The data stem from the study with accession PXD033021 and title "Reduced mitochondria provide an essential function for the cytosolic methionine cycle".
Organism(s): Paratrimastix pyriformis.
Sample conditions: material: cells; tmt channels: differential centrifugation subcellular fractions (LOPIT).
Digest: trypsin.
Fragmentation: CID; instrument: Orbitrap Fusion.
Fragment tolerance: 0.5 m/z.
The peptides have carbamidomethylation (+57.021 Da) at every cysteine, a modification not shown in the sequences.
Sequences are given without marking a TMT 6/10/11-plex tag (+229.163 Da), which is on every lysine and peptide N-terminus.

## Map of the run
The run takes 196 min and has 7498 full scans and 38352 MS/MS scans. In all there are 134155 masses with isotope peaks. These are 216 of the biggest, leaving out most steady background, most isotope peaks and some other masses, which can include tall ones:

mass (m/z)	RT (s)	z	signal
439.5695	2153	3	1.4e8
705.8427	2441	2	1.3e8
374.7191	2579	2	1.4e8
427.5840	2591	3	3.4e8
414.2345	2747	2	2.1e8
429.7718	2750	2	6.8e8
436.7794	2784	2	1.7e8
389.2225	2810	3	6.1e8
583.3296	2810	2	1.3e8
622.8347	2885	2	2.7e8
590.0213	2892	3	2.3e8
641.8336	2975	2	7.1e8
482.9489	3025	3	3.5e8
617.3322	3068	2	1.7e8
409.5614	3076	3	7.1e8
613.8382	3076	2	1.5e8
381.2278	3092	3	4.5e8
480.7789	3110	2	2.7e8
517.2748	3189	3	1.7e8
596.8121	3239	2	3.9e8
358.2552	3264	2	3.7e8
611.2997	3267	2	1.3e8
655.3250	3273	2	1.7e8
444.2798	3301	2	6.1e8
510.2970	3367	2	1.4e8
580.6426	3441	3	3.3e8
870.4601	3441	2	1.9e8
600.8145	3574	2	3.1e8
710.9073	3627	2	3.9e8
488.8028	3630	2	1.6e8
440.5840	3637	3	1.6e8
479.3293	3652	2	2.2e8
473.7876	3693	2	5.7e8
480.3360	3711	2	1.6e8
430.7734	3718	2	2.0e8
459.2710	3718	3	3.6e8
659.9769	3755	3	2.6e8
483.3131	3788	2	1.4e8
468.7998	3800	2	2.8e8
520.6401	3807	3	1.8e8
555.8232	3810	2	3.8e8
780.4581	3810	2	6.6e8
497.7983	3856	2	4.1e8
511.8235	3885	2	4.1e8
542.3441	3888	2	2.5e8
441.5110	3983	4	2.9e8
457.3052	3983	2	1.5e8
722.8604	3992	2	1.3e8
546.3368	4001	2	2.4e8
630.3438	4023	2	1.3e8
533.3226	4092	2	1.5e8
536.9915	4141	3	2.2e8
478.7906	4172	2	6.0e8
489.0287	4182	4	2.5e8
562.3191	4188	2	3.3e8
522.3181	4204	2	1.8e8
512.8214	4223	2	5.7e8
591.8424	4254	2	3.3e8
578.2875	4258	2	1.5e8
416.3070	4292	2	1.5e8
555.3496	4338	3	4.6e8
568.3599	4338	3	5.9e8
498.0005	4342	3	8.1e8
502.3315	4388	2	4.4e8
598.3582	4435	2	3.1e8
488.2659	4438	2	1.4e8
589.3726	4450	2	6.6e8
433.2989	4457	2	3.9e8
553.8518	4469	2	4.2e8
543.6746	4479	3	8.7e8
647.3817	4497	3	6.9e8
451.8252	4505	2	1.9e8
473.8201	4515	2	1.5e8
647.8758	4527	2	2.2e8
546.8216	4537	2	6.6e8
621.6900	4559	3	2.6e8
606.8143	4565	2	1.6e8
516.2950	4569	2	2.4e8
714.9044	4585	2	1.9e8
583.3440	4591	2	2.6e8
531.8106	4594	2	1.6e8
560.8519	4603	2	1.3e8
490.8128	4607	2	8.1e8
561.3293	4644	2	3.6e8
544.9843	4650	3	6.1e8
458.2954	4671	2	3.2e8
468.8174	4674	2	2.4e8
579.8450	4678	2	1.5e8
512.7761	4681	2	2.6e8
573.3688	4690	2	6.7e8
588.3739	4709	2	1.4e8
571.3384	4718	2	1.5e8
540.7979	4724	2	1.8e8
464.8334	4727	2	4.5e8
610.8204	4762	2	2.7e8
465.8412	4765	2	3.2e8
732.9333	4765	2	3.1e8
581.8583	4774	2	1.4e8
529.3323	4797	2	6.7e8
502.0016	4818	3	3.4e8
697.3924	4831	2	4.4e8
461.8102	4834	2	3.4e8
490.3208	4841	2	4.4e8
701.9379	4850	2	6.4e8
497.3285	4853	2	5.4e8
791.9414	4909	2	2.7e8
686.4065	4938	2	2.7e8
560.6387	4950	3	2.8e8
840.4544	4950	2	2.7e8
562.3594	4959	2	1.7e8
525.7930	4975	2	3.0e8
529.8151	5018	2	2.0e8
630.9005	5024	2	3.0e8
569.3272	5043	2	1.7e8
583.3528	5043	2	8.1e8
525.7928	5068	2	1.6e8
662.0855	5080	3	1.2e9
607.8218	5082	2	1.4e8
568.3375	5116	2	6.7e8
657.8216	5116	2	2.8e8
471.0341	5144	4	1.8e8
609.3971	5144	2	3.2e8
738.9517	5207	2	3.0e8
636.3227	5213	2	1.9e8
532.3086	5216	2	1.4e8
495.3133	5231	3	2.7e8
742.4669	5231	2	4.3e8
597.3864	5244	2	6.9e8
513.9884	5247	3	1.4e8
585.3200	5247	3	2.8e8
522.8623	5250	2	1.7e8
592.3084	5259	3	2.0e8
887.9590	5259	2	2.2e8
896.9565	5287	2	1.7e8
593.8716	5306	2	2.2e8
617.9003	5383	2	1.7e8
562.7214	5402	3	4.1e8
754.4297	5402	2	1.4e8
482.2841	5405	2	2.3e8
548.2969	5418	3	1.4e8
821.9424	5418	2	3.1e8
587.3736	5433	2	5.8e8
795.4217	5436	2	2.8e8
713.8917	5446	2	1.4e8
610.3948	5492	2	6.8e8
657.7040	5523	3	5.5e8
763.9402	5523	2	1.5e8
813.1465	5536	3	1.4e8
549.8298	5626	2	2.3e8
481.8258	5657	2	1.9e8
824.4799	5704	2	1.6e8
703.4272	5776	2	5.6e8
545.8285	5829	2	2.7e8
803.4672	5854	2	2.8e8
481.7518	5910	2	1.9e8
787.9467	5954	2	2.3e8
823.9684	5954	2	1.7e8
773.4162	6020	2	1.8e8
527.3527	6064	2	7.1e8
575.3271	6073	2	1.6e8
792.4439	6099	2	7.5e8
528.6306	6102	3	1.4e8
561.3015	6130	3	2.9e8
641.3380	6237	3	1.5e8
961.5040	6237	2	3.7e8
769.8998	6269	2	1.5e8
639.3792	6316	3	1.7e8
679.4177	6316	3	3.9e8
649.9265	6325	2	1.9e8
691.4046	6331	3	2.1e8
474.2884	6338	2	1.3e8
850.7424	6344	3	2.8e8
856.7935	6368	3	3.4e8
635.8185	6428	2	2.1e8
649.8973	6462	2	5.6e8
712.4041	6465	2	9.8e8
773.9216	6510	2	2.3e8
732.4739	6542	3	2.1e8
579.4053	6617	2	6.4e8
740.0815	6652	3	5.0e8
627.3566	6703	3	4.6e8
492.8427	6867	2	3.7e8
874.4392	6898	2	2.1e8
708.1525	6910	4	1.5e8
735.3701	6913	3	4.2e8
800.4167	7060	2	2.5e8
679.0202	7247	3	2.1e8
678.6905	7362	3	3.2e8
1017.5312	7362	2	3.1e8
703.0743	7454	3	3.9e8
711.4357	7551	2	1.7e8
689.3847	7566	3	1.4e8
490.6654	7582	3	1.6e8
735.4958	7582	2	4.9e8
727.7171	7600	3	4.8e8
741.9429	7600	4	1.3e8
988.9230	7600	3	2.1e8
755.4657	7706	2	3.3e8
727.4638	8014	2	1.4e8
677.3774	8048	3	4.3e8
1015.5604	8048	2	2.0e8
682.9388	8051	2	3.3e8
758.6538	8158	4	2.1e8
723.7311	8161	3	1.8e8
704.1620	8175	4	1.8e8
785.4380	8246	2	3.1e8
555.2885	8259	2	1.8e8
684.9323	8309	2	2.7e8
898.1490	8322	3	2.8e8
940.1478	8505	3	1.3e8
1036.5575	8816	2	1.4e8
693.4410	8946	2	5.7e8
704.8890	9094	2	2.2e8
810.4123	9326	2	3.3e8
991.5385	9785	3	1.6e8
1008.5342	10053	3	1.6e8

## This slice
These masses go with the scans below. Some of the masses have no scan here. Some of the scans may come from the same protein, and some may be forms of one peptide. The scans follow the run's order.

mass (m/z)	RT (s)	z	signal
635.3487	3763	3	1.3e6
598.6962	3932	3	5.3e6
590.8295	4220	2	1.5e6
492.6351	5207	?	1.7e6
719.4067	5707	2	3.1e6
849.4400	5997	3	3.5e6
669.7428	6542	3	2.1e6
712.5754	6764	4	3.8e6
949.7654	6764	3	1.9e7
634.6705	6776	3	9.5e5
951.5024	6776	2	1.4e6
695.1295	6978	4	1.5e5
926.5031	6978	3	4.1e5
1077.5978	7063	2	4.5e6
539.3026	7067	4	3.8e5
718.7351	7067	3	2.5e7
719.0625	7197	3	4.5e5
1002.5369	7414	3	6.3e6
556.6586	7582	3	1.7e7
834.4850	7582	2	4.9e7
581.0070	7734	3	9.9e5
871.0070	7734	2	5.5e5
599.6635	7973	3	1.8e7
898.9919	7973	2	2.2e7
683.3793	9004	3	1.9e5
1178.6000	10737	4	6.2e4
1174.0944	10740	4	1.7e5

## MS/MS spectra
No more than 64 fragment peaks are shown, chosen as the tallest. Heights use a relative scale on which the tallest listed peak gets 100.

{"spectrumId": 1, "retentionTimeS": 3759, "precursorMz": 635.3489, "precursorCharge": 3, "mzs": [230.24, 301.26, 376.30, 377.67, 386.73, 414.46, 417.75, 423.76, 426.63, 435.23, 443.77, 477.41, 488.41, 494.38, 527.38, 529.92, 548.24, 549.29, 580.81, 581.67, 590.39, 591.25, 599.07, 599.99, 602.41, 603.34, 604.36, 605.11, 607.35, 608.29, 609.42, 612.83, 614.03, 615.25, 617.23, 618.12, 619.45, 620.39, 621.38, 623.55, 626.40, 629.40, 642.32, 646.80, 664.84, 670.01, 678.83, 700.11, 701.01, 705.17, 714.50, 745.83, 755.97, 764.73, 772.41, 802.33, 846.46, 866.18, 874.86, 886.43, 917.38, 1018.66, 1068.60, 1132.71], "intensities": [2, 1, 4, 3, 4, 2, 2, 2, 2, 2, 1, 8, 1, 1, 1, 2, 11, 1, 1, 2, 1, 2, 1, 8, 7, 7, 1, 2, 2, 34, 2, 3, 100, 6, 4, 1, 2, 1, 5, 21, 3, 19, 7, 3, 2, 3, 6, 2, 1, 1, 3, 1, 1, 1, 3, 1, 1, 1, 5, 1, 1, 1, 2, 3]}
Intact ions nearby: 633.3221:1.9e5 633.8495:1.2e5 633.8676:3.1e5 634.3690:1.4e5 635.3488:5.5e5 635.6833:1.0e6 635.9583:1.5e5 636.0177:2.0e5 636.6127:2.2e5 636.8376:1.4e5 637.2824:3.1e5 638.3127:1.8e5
Top hit: ALLDGM[Oxidation]ATNHSATK (0.99)
Assigned peaks: y1 376.30 | y5(2+) 386.73 | y2 477.41 | y3 548.24 | y3 13C 549.29 | y4-H2O 617.23 | y4-H2O 13C 618.12 | b10-H2O(2+) 626.40 | precursor-H2O(3+) 629.40 | b4 642.32 | b11-H2O(2+) 670.01 | b11(2+) 678.83 | b12(2+) 714.50 | y5 772.41 | b9 1132.71

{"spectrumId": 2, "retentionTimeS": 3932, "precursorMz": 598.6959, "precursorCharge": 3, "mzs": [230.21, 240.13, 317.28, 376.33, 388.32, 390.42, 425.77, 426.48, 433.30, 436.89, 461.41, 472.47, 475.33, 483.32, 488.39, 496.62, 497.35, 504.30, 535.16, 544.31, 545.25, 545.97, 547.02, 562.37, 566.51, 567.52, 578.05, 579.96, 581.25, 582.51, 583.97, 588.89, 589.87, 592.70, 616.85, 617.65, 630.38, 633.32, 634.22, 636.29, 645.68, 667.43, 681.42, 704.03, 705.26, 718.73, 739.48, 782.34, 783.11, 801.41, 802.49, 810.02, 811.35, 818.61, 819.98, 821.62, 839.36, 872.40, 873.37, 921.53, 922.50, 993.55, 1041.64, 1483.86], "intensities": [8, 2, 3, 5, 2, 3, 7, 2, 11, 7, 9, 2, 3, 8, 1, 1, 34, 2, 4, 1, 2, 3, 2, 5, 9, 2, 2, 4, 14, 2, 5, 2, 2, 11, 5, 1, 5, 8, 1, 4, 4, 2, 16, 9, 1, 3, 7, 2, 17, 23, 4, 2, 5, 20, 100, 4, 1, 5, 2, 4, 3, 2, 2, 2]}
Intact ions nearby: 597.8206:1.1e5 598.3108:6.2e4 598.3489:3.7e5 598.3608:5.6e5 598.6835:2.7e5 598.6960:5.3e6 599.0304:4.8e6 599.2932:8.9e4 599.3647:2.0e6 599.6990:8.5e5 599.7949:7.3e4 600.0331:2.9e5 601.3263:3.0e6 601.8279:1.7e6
Top hit: SAFTKPAAEGK (0.99)
Assigned peaks: y1 376.33 | y2 433.30 | b5(2+) 497.35 | b3 535.16 | b6(2+) 545.97 | y3 562.37 | y7(2+) 579.96 | b7(2+) 581.25 | precursor-H2O(3+) 592.70 | b8(2+) 616.85 | y8(2+) 630.38 | y4 633.32 | y4 13C 634.22 | b4 636.29 | b9(2+) 681.42 | y9(2+) 704.03 | y10(2+) 739.48 | y6 801.41 | y6 13C 802.49 | b5 993.55

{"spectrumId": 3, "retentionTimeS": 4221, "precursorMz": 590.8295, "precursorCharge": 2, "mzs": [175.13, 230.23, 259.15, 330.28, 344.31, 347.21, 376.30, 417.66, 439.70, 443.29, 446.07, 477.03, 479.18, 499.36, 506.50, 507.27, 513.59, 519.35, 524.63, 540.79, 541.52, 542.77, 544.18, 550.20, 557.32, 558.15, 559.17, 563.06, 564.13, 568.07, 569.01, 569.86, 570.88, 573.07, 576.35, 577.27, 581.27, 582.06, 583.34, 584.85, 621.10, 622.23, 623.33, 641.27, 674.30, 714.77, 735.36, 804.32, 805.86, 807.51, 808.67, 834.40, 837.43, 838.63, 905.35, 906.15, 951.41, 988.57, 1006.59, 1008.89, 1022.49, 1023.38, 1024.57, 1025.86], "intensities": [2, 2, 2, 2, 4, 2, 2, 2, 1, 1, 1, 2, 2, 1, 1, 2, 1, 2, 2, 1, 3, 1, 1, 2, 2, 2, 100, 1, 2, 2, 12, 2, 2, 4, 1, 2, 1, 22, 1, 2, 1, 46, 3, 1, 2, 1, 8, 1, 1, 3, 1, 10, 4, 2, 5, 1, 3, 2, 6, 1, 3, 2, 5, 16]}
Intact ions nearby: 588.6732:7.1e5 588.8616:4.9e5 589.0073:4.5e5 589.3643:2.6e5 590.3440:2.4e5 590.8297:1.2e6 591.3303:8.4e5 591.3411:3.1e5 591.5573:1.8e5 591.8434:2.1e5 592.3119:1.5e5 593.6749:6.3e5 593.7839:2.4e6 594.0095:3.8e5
Top hit: NYDLVATR (0.99)
Assigned peaks: y1 175.13 | y2-NH3 259.15 | y3-NH3 330.28 | b1 344.31 | b2 507.27 | y5 559.17 | precursor-H2O(2+) 582.06 | b3 622.23 | b3 13C 623.33 | y6 674.30 | b4 735.36 | b5 834.40 | y7 837.43 | b6 905.35 | b6 13C 906.15 | b7 1006.59

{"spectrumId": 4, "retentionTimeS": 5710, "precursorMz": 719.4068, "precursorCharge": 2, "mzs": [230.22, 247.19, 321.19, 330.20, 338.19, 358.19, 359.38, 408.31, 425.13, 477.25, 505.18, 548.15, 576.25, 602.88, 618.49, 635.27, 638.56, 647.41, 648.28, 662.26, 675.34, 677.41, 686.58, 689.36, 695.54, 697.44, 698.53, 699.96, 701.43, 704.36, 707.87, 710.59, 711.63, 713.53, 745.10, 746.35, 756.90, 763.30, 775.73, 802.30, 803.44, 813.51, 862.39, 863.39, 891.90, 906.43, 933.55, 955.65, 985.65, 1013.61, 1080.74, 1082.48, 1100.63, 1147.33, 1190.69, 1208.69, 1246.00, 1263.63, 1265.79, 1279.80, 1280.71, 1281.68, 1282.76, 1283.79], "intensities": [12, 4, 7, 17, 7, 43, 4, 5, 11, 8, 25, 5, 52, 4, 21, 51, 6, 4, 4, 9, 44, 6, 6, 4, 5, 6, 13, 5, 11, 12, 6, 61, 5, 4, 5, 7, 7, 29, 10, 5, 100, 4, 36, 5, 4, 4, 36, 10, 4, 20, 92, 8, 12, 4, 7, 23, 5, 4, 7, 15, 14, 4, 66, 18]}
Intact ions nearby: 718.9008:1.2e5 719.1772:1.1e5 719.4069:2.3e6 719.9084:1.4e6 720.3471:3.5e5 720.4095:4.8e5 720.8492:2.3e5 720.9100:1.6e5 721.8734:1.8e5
Top hit: QFAVQPLSYR (0.99)
Assigned peaks: y2-NH3 321.19 | a1 330.20 | y2 338.19 | b1 358.19 | b1 13C 359.38 | y3 425.13 | a2 477.25 | b2 505.18 | b3 576.25 | y5 635.27 | a4 647.41 | b4 675.34 | precursor-H2O(2+) 710.59 | y6-NH3 746.35 | y6 763.30 | b5 803.44 | y7 862.39 | y7 13C 863.39 | y8 933.55 | b7 1013.61 | y9 1080.74 | b8-H2O 1082.48 | b8 1100.63 | b9 1263.63

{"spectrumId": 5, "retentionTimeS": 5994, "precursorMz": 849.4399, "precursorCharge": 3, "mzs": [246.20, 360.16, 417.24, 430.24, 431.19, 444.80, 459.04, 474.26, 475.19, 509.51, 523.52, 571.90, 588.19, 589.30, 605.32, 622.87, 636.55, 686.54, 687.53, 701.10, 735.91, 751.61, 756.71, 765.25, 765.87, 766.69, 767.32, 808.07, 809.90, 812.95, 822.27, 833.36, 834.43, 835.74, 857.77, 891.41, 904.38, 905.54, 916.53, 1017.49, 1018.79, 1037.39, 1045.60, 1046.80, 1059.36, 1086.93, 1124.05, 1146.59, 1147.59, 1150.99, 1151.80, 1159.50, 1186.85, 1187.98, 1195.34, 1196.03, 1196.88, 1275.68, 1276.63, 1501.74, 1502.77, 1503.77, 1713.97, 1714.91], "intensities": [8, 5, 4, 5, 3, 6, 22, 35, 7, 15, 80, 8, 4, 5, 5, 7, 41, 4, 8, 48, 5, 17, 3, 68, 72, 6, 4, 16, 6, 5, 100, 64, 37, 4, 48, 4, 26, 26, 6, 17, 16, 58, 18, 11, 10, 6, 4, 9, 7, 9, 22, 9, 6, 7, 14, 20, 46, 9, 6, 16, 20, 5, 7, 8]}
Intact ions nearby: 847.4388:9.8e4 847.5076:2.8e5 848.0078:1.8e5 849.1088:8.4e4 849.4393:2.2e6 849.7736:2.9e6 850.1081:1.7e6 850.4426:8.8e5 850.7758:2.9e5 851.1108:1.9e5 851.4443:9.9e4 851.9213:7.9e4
Top hit: AEKEEPEEELAPFDVEAR (0.99)
Assigned peaks: y2 246.20 | y7(2+) 417.24 | b2 430.24 | b4(2+) 459.04 | y4 474.26 | y4 13C 475.19 | y9(2+) 509.51 | b5(2+) 523.52 | b6(2+) 571.90 | y5 589.30 | b7(2+) 636.55 | b8(2+) 701.10 | y13(2+) 751.61 | b9(2+) 765.87 | b10-H2O(2+) 812.95 | b10(2+) 822.27 | y7 833.36 | y7 13C 834.43 | b11(2+) 857.77 | y8 904.38 | b4 916.53 | y9 1017.49 | b14(2+) 1037.39 | b5 1045.60 | y16(2+) 1059.36 | y17(2+) 1124.05 | y10 1146.59 | y10 13C 1147.59 | b16(2+) 1150.99 | b17(2+) 1186.85 | y11 1275.68 | y11 13C 1276.63 | y13 1501.74 | b11 1713.97 | b11 13C 1714.91

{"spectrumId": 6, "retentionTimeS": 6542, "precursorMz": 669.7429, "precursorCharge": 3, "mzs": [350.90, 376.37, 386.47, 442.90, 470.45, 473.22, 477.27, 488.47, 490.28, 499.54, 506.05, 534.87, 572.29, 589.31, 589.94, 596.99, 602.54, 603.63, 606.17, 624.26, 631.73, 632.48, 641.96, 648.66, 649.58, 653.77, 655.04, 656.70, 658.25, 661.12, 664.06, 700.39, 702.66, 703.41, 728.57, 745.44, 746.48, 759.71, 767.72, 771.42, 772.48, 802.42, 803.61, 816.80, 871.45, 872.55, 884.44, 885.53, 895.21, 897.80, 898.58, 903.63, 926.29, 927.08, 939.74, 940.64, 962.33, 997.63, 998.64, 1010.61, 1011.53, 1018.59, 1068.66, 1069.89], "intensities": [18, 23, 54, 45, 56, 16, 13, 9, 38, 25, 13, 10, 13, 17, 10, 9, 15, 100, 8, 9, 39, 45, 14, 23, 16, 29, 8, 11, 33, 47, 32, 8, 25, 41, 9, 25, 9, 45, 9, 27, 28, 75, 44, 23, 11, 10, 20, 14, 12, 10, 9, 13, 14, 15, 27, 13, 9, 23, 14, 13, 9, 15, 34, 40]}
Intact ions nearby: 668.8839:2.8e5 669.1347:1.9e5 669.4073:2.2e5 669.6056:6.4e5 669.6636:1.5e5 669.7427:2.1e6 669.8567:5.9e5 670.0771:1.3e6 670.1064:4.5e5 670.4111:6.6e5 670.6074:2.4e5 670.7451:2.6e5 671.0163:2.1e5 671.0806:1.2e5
Top hit: TAAVQALLAHGAALNK (0.99)
Assigned peaks: y1 376.37 | y7(2+) 470.45 | y2 490.28 | b8(2+) 499.54 | y8(2+) 506.05 | b9(2+) 534.87 | b4 572.29 | b10(2+) 603.63 | b11(2+) 631.73 | precursor-H2O(3+) 664.06 | b5 700.39 | b13(2+) 703.41 | y5 745.44 | y5 13C 746.48 | b14(2+) 759.71 | b6 771.42 | y6 802.42 | b7 884.44 | b7 13C 885.53 | b8 997.63 | b8 13C 998.64 | y8 1010.61 | y8 13C 1011.53 | b9 1068.66

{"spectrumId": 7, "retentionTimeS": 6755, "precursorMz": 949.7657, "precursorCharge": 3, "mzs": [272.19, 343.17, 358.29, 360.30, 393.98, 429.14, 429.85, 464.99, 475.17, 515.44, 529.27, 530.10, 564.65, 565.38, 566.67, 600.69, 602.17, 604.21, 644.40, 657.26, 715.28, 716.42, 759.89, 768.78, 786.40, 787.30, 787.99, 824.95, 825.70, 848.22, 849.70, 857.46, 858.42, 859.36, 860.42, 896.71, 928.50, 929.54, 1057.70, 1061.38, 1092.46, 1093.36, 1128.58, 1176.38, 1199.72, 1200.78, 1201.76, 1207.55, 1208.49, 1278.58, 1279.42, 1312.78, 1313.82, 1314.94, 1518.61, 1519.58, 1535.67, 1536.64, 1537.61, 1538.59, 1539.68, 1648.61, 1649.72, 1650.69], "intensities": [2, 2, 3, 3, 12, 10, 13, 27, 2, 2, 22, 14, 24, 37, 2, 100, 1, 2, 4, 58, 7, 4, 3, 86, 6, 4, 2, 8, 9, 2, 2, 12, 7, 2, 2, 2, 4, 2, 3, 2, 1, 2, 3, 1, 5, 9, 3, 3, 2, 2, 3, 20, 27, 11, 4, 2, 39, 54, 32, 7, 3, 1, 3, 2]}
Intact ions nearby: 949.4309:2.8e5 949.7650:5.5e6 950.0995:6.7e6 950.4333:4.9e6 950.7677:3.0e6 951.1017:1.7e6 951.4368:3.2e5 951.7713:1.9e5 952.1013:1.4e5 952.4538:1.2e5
Top hit: LATEAAAAEAALPCADDEDEEDGGAR (0.99)
Assigned peaks: y4 360.30 | b6(2+) 393.98 | b7(2+) 429.14 | b8(2+) 464.99 | y5 475.17 | b9(2+) 529.27 | b10(2+) 564.65 | b11(2+) 600.69 | b4 644.40 | b12(2+) 657.26 | y14(2+) 768.78 | b6 786.40 | y15(2+) 824.95 | y8 848.22 | b7 857.46 | b7 13C 858.42 | y16(2+) 860.42 | b8 928.50 | b8 13C 929.54 | y10 1092.46 | b10 1128.58 | b11 1199.72 | y11 1207.55 | y11 13C 1208.49 | b12 1312.78 | y14 1535.67 | y15 1648.61

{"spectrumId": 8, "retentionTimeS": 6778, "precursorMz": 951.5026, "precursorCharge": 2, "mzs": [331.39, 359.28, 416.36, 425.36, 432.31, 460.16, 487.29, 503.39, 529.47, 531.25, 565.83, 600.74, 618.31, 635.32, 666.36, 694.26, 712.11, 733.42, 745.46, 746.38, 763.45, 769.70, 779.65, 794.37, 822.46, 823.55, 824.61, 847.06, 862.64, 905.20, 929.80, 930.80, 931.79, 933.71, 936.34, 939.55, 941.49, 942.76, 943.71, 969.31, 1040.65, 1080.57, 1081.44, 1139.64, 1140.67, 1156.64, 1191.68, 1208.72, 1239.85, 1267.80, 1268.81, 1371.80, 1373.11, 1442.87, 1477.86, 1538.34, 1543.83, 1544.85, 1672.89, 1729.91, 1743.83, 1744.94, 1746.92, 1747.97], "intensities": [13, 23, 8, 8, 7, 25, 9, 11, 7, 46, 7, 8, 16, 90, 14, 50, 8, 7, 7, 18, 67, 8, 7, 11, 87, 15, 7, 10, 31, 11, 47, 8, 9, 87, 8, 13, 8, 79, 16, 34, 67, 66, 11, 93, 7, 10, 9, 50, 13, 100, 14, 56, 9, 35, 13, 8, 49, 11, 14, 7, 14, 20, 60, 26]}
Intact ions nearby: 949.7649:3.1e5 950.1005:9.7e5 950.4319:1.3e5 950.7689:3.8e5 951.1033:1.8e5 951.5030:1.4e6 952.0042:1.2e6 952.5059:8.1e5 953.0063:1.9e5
Relative to scan 4, this peptide measures about 464.19 Da heavier. Shared peaks include that scan's y3, y5, y6, y7, y8 and y9. Moved by the same mass: that scan's b1 to 822.46 (b5 here), b2 to 969.31 (b6 here), b3 to 1040.65 (b7 here), b4 to 1139.64 (b8 here), b5 to 1267.80 (b9 here).
Top hit: ETAYQFAVQPLSYR (0.99)
Assigned peaks: a1 331.39 | b1 359.28 | y3 425.36 | a2 432.31 | b2 460.16 | a3 503.39 | b3 531.25 | y5-NH3 618.31 | y5 635.32 | a4 666.36 | b4 694.26 | y6-H2O 745.46 | y6-NH3 746.38 | y6 763.45 | a5 794.37 | b5 822.46 | b5 13C 823.55 | y7 862.64 | y8 933.71 | a6 941.49 | precursor-H2O(2+) 942.76 | b6 969.31 | b7 1040.65 | y9 1080.57 | y9 13C 1081.44 | b8 1139.64 | b8 13C 1140.67 | y10-NH3 1191.68 | y10 1208.72 | b9 1267.80 | b9 13C 1268.81 | y11 1371.80 | y12 1442.87 | b11 1477.86 | y13 1543.83 | y13 13C 1544.85

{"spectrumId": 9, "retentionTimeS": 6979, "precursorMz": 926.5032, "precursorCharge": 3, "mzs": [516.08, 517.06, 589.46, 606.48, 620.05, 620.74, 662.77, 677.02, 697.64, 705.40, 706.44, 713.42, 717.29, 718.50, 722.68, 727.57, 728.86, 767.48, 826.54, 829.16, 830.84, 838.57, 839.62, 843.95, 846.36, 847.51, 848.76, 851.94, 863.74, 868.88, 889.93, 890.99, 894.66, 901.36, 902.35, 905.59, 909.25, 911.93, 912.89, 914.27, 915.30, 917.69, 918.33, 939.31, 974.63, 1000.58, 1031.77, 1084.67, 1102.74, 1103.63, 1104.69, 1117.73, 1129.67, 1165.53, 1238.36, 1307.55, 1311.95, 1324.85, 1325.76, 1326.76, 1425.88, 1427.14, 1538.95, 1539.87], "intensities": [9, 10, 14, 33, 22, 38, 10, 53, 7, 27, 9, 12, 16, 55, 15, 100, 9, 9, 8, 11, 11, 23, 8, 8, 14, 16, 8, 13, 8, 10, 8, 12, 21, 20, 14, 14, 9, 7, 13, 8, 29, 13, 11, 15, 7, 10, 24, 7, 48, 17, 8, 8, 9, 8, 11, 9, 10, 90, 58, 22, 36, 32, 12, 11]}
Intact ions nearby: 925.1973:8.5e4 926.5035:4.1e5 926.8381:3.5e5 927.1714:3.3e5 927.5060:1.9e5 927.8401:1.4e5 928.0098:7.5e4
Top hit: AMLTAENAAHLTPVQVALQSAQQR (0.99)
Assigned peaks: y5 589.46 | b10(2+) 620.74 | b11(2+) 677.02 | y13(2+) 713.42 | y6 or b5 717.29 | b12-H2O(2+) 718.50 | b12(2+) 727.57 | y23(3+) 826.54 | y15(2+) 838.57 | b6 846.36 | b15(2+) 889.93 | b16(2+) 939.31 | b17(2+) 974.63 | y9 1000.58 | b9-H2O 1084.67 | b9 1102.74 | b9 13C 1103.63 | b20-H2O(2+) 1129.67 | b22(2+) 1238.36 | y12 1324.85 | y12 13C 1325.76 | y13 1425.88 | y14 1538.95 | y14 13C 1539.87

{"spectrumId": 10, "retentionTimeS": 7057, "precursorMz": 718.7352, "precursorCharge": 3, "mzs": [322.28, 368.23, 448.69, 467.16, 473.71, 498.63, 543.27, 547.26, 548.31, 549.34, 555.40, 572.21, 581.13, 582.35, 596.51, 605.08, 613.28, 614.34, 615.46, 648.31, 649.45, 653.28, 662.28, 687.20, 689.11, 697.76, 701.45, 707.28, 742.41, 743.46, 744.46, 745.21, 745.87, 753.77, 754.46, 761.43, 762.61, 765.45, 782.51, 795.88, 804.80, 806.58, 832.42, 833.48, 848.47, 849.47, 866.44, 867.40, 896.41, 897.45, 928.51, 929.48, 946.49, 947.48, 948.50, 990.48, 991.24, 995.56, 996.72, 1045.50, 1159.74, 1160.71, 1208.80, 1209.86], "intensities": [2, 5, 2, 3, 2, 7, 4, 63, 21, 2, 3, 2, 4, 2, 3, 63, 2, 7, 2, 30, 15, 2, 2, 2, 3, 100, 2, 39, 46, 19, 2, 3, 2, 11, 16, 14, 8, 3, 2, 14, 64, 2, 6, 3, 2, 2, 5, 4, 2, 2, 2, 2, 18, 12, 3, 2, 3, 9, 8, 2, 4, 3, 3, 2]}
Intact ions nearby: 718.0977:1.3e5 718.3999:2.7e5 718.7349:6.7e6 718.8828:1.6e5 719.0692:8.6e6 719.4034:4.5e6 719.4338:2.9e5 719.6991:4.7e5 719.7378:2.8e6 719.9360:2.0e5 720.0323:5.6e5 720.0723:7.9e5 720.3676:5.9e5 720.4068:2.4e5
Top hit: ELAAQPGVNVNALTPQFR (0.99)
Assigned peaks: b3 543.27 | y4 547.26 | y4 13C 548.31 | b9(2+) 555.40 | b10(2+) 605.08 | b4 614.34 | b4 13C 615.46 | y5 648.31 | y5 13C 649.45 | b12(2+) 697.76 | y13(2+) 707.28 | b5 742.41 | b5 13C 743.46 | b13(2+) 753.77 | y6 761.43 | y6 13C 762.61 | b14-H2O(2+) or b14-NH3(2+) 795.88 | b14(2+) 804.80 | y7 832.42 | y7 13C 833.48 | b7 896.41 | y8-NH3 929.48 | y8 946.49 | y8 13C 947.48 | b8 995.56 | b8 13C 996.72 | y9 1045.50 | y10 1159.74 | y10 13C 1160.71 | b10 1208.80 | b10 13C 1209.86

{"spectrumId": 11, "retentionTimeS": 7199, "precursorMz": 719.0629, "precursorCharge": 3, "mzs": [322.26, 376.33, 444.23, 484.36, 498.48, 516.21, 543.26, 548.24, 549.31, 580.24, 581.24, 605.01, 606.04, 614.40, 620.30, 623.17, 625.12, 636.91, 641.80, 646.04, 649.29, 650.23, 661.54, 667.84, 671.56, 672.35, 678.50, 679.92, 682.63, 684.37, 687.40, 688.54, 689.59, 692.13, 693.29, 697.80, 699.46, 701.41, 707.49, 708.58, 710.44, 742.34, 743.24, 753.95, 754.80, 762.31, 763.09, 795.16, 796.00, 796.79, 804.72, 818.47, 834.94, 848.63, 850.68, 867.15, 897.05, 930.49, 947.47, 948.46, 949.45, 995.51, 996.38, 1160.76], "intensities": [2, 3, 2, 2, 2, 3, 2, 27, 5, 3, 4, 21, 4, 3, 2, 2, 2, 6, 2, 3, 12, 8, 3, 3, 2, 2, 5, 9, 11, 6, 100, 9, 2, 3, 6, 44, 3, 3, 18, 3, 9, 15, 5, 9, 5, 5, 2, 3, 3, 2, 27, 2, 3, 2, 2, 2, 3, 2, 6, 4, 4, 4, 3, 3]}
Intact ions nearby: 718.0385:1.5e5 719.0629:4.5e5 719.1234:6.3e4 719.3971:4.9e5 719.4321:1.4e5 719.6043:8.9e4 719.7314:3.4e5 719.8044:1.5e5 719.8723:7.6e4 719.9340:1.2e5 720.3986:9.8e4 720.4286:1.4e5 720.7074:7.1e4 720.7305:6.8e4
Relative to scan 10, this peptide measures about 0.98 Da heavier. Shared peaks include scan 10's b4, b5, b8, b10(2+), b12(2+), b13(2+), b14(2+) and y13(2+).
Top hit: ELAAQPGVNVNALTPQ[Deamidated]FR (0.95)
Assigned peaks: y2 322.26 | a2 444.23 | b3 543.26 | y4 548.24 | y4 13C 549.31 | b10(2+) 605.01 | b4 614.40 | y5 649.29 | b12(2+) 697.80 | y13(2+) 707.49 | b5 742.34 | b5 13C 743.24 | b13(2+) 753.95 | b14(2+) 804.72 | y8 947.47 | y8 13C 948.46 | b8 995.51 | b8 13C 996.38

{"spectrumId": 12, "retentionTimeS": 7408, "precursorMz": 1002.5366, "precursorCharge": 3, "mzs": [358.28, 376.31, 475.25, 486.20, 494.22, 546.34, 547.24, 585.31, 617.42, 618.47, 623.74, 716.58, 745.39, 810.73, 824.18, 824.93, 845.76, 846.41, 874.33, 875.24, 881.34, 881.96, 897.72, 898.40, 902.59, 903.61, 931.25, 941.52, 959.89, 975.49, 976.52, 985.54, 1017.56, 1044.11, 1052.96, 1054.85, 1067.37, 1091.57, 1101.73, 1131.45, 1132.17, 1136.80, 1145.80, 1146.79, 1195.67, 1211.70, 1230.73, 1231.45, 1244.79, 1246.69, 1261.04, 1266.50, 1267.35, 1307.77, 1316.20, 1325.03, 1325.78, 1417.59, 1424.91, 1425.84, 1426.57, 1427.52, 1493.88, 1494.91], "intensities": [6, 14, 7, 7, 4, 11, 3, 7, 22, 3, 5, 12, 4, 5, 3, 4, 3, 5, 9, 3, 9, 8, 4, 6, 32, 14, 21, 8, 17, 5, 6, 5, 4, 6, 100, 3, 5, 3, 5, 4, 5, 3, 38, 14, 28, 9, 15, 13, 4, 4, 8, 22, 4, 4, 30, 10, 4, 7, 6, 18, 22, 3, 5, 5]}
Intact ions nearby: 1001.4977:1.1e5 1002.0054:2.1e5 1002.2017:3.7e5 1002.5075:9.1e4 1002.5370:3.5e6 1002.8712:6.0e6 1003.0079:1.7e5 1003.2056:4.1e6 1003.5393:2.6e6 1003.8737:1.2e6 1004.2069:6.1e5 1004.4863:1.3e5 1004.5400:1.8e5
Top hit: QQVCEESRPLYAAVGADWVAAVK (0.99)
Assigned peaks: y1 376.31 | y2 475.25 | b2 486.20 | y3 546.34 | y3 13C 547.24 | b3 585.31 | y4 617.42 | y4 13C 618.47 | y5 716.58 | b4 745.39 | b11(2+) 810.73 | b5 874.33 | b5 13C 875.24 | b13(2+) 881.34 | y6 902.59 | y6 13C 903.61 | b14(2+) 931.25 | b15(2+) 959.89 | b6-H2O 985.54 | y7 1017.56 | b17(2+) 1052.96 | y19(2+) 1131.45 | y9 or b18(2+) 1145.80 | b20(2+) 1230.73 | y10 1244.79 | b8 1246.69 | b21(2+) 1266.50 | y22(2+) 1325.03

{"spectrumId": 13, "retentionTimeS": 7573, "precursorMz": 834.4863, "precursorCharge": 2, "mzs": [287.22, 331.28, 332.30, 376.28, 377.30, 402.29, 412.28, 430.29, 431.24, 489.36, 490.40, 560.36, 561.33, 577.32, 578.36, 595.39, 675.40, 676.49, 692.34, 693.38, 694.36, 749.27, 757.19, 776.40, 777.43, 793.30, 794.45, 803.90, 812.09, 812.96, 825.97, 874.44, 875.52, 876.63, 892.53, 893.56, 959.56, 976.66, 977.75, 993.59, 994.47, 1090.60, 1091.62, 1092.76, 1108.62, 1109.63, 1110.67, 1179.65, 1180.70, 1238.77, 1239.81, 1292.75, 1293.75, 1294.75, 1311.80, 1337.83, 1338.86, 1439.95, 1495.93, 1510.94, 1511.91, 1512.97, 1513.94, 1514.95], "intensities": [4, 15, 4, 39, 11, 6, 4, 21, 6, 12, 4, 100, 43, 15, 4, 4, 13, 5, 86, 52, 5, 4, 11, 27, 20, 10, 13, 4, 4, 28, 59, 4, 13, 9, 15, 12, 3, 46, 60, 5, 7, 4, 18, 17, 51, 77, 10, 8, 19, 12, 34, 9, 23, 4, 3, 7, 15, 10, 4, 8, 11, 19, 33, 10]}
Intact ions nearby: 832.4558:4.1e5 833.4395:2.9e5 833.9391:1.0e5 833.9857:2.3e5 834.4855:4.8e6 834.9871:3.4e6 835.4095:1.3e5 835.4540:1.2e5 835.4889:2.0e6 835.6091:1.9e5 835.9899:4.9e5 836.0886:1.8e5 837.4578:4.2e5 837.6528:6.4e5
Top hit: TVFDTVTDAIK (0.99)
Assigned peaks: b1 331.28 | y1 376.28 | y1 13C 377.30 | a2 402.29 | b2-H2O 412.28 | b2 430.29 | b2 13C 431.24 | y2 489.36 | y2 13C 490.40 | y3 560.36 | y3 13C 561.33 | b3 577.32 | b3 13C 578.36 | y4 675.40 | y4 13C 676.49 | b4 692.34 | y5 776.40 | b5 793.30 | precursor-H2O(2+) 825.97 | b6-H2O 874.44 | y6 875.52 | y6 13C 876.63 | b6 892.53 | y7-NH3 959.56 | y7 976.66 | b7 993.59 | b8-H2O 1090.60 | y8 1091.62 | b8 1108.62 | b9 1179.65 | y9 1238.77 | b10 1292.75 | y10 1337.83

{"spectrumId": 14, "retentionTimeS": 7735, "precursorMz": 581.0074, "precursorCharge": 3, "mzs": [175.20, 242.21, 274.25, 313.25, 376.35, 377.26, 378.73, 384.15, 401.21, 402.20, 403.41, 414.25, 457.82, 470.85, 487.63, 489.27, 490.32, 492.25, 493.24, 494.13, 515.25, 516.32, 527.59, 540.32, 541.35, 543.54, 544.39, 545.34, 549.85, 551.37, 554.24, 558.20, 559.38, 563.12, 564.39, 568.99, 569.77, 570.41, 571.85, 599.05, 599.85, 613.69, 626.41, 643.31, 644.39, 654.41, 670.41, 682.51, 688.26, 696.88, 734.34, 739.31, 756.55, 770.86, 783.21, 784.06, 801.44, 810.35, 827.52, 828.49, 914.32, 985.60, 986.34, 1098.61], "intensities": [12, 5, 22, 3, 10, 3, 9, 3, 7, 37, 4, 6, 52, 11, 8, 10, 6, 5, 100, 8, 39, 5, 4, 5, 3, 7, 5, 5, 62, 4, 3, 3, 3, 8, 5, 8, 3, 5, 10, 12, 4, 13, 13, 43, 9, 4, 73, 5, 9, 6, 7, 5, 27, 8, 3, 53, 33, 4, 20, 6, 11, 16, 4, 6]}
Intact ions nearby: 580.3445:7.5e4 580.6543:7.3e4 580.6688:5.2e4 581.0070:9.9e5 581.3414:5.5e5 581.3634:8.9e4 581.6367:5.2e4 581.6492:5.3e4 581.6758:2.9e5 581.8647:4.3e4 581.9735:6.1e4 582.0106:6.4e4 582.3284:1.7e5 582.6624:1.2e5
Top hit: EEEALLALQLQVR (0.99)
Assigned peaks: y1 175.20 | y2 274.25 | y6(2+) 378.73 | y3 402.20 | y7(2+) 414.25 | b6(2+) 457.82 | y8(2+) 470.85 | b7(2+) 493.24 | y4 515.25 | y4 13C 516.32 | y9(2+) 527.59 | b8(2+) 549.85 | y10(2+) 563.12 | b9(2+) 613.69 | y5-NH3 626.41 | y5 643.31 | y5 13C 644.39 | b10(2+) 670.41 | b4 688.26 | y6 756.55 | b12(2+) 784.06 | b5 801.44 | y7 827.52 | y7 13C 828.49 | b6 914.32 | b7 985.60 | b8 1098.61

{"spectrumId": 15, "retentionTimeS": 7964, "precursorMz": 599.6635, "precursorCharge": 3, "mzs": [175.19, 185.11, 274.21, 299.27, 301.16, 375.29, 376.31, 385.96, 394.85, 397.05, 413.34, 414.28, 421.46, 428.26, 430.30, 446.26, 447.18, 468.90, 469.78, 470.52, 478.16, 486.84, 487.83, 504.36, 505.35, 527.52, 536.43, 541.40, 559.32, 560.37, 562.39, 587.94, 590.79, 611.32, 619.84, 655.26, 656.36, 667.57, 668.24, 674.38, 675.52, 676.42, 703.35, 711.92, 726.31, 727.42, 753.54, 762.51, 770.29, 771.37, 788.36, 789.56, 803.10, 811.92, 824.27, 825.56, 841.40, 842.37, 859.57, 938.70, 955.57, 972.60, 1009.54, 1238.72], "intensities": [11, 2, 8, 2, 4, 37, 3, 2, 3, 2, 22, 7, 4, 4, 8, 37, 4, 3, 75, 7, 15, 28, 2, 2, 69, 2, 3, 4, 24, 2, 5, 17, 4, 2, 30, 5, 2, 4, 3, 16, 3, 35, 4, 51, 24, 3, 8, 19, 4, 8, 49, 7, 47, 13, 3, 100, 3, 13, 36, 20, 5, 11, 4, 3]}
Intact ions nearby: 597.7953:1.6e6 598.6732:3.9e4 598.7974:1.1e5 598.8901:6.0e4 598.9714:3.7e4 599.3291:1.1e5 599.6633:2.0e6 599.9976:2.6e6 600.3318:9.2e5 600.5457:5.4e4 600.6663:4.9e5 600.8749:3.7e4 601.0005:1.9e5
Top hit: FYDAVLANDLATVR (0.99)
Assigned peaks: y1 175.19 | y2 274.21 | y3 375.29 | y3 13C 376.31 | y7(2+) 394.85 | b5(2+) 413.34 | y4-H2O 428.26 | y8(2+) 430.30 | y4 446.26 | y4 13C 447.18 | b6(2+) 469.78 | y9-H2O(2+) or y9-NH3(2+) 478.16 | y9(2+) 486.84 | b7(2+) 505.35 | y10(2+) 536.43 | y5-H2O 541.40 | y5 559.32 | y5 13C 560.37 | b8(2+) 562.39 | b9(2+) 619.84 | b3 655.26 | b10-H2O(2+) 667.57 | y6 674.38 | y6 13C 675.52 | b10(2+) 676.42 | b11(2+) 711.92 | b4 726.31 | b4 13C 727.42 | b12-H2O(2+) 753.54 | b12(2+) 762.51 | y7 788.36 | b13-H2O(2+) 803.10 | b13(2+) 811.92 | b5 825.56 | y8-NH3 842.37 | y8 859.57 | b6 938.70 | y9-NH3 955.57 | y9 972.60 | b7 1009.54 | b9 1238.72

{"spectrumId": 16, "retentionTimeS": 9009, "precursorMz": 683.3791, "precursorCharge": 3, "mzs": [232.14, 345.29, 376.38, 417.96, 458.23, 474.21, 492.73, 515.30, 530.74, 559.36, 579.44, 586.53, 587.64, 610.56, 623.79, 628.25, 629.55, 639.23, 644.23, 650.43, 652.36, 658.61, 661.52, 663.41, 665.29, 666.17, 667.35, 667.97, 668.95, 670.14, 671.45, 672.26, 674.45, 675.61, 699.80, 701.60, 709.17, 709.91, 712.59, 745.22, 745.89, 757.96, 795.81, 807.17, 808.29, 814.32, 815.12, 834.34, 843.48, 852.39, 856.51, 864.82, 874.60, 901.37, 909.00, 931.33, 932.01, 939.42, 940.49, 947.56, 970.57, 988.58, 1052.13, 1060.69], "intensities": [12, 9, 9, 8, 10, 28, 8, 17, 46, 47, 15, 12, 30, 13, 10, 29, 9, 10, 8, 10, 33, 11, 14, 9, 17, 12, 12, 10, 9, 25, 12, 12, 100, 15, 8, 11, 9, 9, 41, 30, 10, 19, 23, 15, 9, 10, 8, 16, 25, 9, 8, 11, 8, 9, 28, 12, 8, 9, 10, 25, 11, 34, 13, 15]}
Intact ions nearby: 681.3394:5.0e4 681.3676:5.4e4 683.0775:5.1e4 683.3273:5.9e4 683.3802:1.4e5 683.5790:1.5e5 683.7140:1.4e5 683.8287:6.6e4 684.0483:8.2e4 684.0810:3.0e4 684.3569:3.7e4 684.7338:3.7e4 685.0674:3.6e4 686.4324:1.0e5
Top hit: QSLEFLLGGEAN[Deamidated]TILGR (0.98)
Assigned peaks: y2 232.14 | y3 345.29 | y4 458.23 | y5 559.36 | b10-NH3(2+) 644.23 | b10(2+) 652.36 | y6 674.45 | y6 13C 675.61 | y14(2+) or b12(2+) 745.89 | b5 834.34 | b14(2+) 852.39 | y8 874.60 | b15(2+) 909.00 | y9 931.33 | b6 947.56 | y10 988.58 | b7 1060.69

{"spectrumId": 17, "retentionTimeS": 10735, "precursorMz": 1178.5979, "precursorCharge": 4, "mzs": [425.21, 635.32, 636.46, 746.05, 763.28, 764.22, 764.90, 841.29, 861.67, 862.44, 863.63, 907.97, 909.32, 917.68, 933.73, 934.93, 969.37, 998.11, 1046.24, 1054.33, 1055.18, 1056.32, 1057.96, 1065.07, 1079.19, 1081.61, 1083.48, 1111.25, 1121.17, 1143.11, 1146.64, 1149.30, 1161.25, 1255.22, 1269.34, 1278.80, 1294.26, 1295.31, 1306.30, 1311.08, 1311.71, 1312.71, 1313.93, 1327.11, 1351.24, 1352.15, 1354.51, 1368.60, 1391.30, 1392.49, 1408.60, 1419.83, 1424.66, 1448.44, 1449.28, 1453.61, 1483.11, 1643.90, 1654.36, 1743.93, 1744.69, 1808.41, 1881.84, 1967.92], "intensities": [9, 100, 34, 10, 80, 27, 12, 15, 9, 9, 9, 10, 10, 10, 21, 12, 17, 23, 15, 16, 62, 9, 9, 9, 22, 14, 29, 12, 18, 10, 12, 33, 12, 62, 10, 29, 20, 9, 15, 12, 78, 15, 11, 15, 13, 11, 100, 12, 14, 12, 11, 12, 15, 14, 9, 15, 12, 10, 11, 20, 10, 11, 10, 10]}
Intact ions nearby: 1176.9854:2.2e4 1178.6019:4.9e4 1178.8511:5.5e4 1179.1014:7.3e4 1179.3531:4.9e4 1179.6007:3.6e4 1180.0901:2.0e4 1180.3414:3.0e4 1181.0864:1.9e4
Top hit: LQEQLQEQQQQQQQLGM[Oxidation]DIQQIQETAYQFAVQPLSYR as its M+2 isotope (0.85); else something unlisted (0.15)
Assigned peaks: y3 425.21 | y5 635.32 | y5 13C 636.46 | y6 763.28 | y6 13C 764.22 | b5 841.29 | b6 969.37 | b14(2+) 998.11 | b9 1354.51 | y12-H2O 1424.66

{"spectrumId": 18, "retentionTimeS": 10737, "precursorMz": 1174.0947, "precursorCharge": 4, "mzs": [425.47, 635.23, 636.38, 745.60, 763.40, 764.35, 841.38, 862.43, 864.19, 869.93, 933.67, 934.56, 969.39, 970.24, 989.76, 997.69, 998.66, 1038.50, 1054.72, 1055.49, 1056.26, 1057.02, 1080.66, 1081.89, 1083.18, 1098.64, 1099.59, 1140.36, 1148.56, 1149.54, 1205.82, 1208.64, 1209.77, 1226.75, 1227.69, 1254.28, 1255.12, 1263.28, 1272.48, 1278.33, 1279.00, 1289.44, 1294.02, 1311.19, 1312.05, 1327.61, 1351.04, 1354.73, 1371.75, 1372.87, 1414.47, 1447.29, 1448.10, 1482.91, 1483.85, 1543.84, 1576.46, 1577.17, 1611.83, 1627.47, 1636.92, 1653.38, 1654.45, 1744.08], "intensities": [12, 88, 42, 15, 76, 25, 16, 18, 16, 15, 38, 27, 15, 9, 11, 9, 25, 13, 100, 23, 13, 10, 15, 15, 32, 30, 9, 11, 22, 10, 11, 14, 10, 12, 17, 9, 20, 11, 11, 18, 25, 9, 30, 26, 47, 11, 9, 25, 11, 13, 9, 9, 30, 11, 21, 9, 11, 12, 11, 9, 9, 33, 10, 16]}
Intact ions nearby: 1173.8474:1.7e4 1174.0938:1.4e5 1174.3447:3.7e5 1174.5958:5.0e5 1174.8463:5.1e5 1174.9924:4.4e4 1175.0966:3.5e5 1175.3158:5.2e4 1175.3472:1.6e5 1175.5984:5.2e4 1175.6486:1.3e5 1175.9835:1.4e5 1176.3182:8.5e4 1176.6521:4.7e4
Compared with scan 8, this peptide measures about 2791.36 Da heavier. Recurring here: scan 8's y5, y6, y7, y8, y9, y10, y11 and y13.
Top hit: LQEQLQEQQQQQQQLGMDIQQIQETAYQFAVQPLSYR (0.90)
Assigned peaks: y5 635.23 | y5 13C 636.38 | y6 763.40 | y6 13C 764.35 | b5 841.38 | y7 862.43 | y8 933.67 | y8 13C 934.56 | b15(2+) 1054.72 | y9 1080.66 | b16(2+) 1083.18 | b7 1098.64 | b7 13C 1099.59 | y10 1208.64 | y10 13C 1209.77 | b8 1226.75 | y22(2+) 1294.02 | b9 1354.73 | y11 1371.75 | y24(2+) 1414.47 | b22(2+) 1447.29 | b10 1482.91 | y13 1543.84

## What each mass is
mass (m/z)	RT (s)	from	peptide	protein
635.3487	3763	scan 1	ALLDGM[Oxidation]ATNHSATK	Ankyrin repeat protein (A0ABQ8U654)
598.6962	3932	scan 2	SAFTKPAAEGK	Ankyrin repeat protein (A0ABQ8U654)
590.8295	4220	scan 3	NYDLVATR	Ankyrin repeat protein (A0ABQ8U654)
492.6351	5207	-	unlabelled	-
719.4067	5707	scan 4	QFAVQPLSYR	Ankyrin repeat protein (A0ABQ8U654)
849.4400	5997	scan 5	AEKEEPEEELAPFDVEAR	Ankyrin repeat protein (A0ABQ8U654)
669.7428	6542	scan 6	TAAVQALLAHGAALNK	Ankyrin repeat protein (A0ABQ8U654)
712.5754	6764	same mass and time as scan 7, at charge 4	LATEAAAAEAALPCADDEDEEDGGAR	Ankyrin repeat protein (A0ABQ8U654)
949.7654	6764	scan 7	LATEAAAAEAALPCADDEDEEDGGAR	Ankyrin repeat protein (A0ABQ8U654)
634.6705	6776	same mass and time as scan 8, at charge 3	ETAYQFAVQPLSYR	Ankyrin repeat protein (A0ABQ8U654)
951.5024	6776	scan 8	ETAYQFAVQPLSYR	Ankyrin repeat protein (A0ABQ8U654)
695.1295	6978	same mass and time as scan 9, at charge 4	AMLTAENAAHLTPVQVALQSAQQR	Ankyrin repeat protein (A0ABQ8U654)
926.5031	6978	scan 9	AMLTAENAAHLTPVQVALQSAQQR	Ankyrin repeat protein (A0ABQ8U654)
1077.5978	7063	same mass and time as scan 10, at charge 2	ELAAQPGVNVNALTPQFR	Ankyrin repeat protein (A0ABQ8U654)
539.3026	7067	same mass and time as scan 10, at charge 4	ELAAQPGVNVNALTPQFR	Ankyrin repeat protein (A0ABQ8U654)
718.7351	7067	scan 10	ELAAQPGVNVNALTPQFR	Ankyrin repeat protein (A0ABQ8U654)
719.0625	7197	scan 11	ELAAQPGVNVNALTPQ[Deamidated]FR	Ankyrin repeat protein (A0ABQ8U654)
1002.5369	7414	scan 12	QQVCEESRPLYAAVGADWVAAVK	Ankyrin repeat protein (A0ABQ8U654)
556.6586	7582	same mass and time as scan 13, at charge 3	TVFDTVTDAIK	Ankyrin repeat protein (A0ABQ8U654)
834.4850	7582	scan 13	TVFDTVTDAIK	Ankyrin repeat protein (A0ABQ8U654)
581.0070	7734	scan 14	EEEALLALQLQVR	Ankyrin repeat protein (A0ABQ8U654)
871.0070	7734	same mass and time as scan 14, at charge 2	EEEALLALQLQVR	Ankyrin repeat protein (A0ABQ8U654)
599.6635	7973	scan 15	FYDAVLANDLATVR	Ankyrin repeat protein (A0ABQ8U654)
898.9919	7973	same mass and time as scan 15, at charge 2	FYDAVLANDLATVR	Ankyrin repeat protein (A0ABQ8U654)
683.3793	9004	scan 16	QSLEFLLGGEAN[Deamidated]TILGR	Ankyrin repeat protein (A0ABQ8U654)
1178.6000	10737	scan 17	LQEQLQEQQQQQQQLGM[Oxidation]DIQQIQETAYQFAVQPLSYR as its M+2 isotope	Ankyrin repeat protein (A0ABQ8U654)
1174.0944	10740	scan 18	LQEQLQEQQQQQQQLGMDIQQIQETAYQFAVQPLSYR	Ankyrin repeat protein (A0ABQ8U654)

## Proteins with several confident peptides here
- Scans 1, 2, 3, 4, 5, 6, 7, 8, 9, 10, 11, 12, 13, 14, 15, 16, 17 and 18: 16 peptides of Ankyrin repeat protein (PAPYR_10338, A0ABQ8U654). These scans cover residues 525-540, 710-727, 981-1009, 1167-1179, 1187-1223, 1239-1252, 1343-1350, 1480-1490, 1576-1601, 1636-1652, 1793-1815, 1848-1861 and 1872-1895 of its 2194 residues.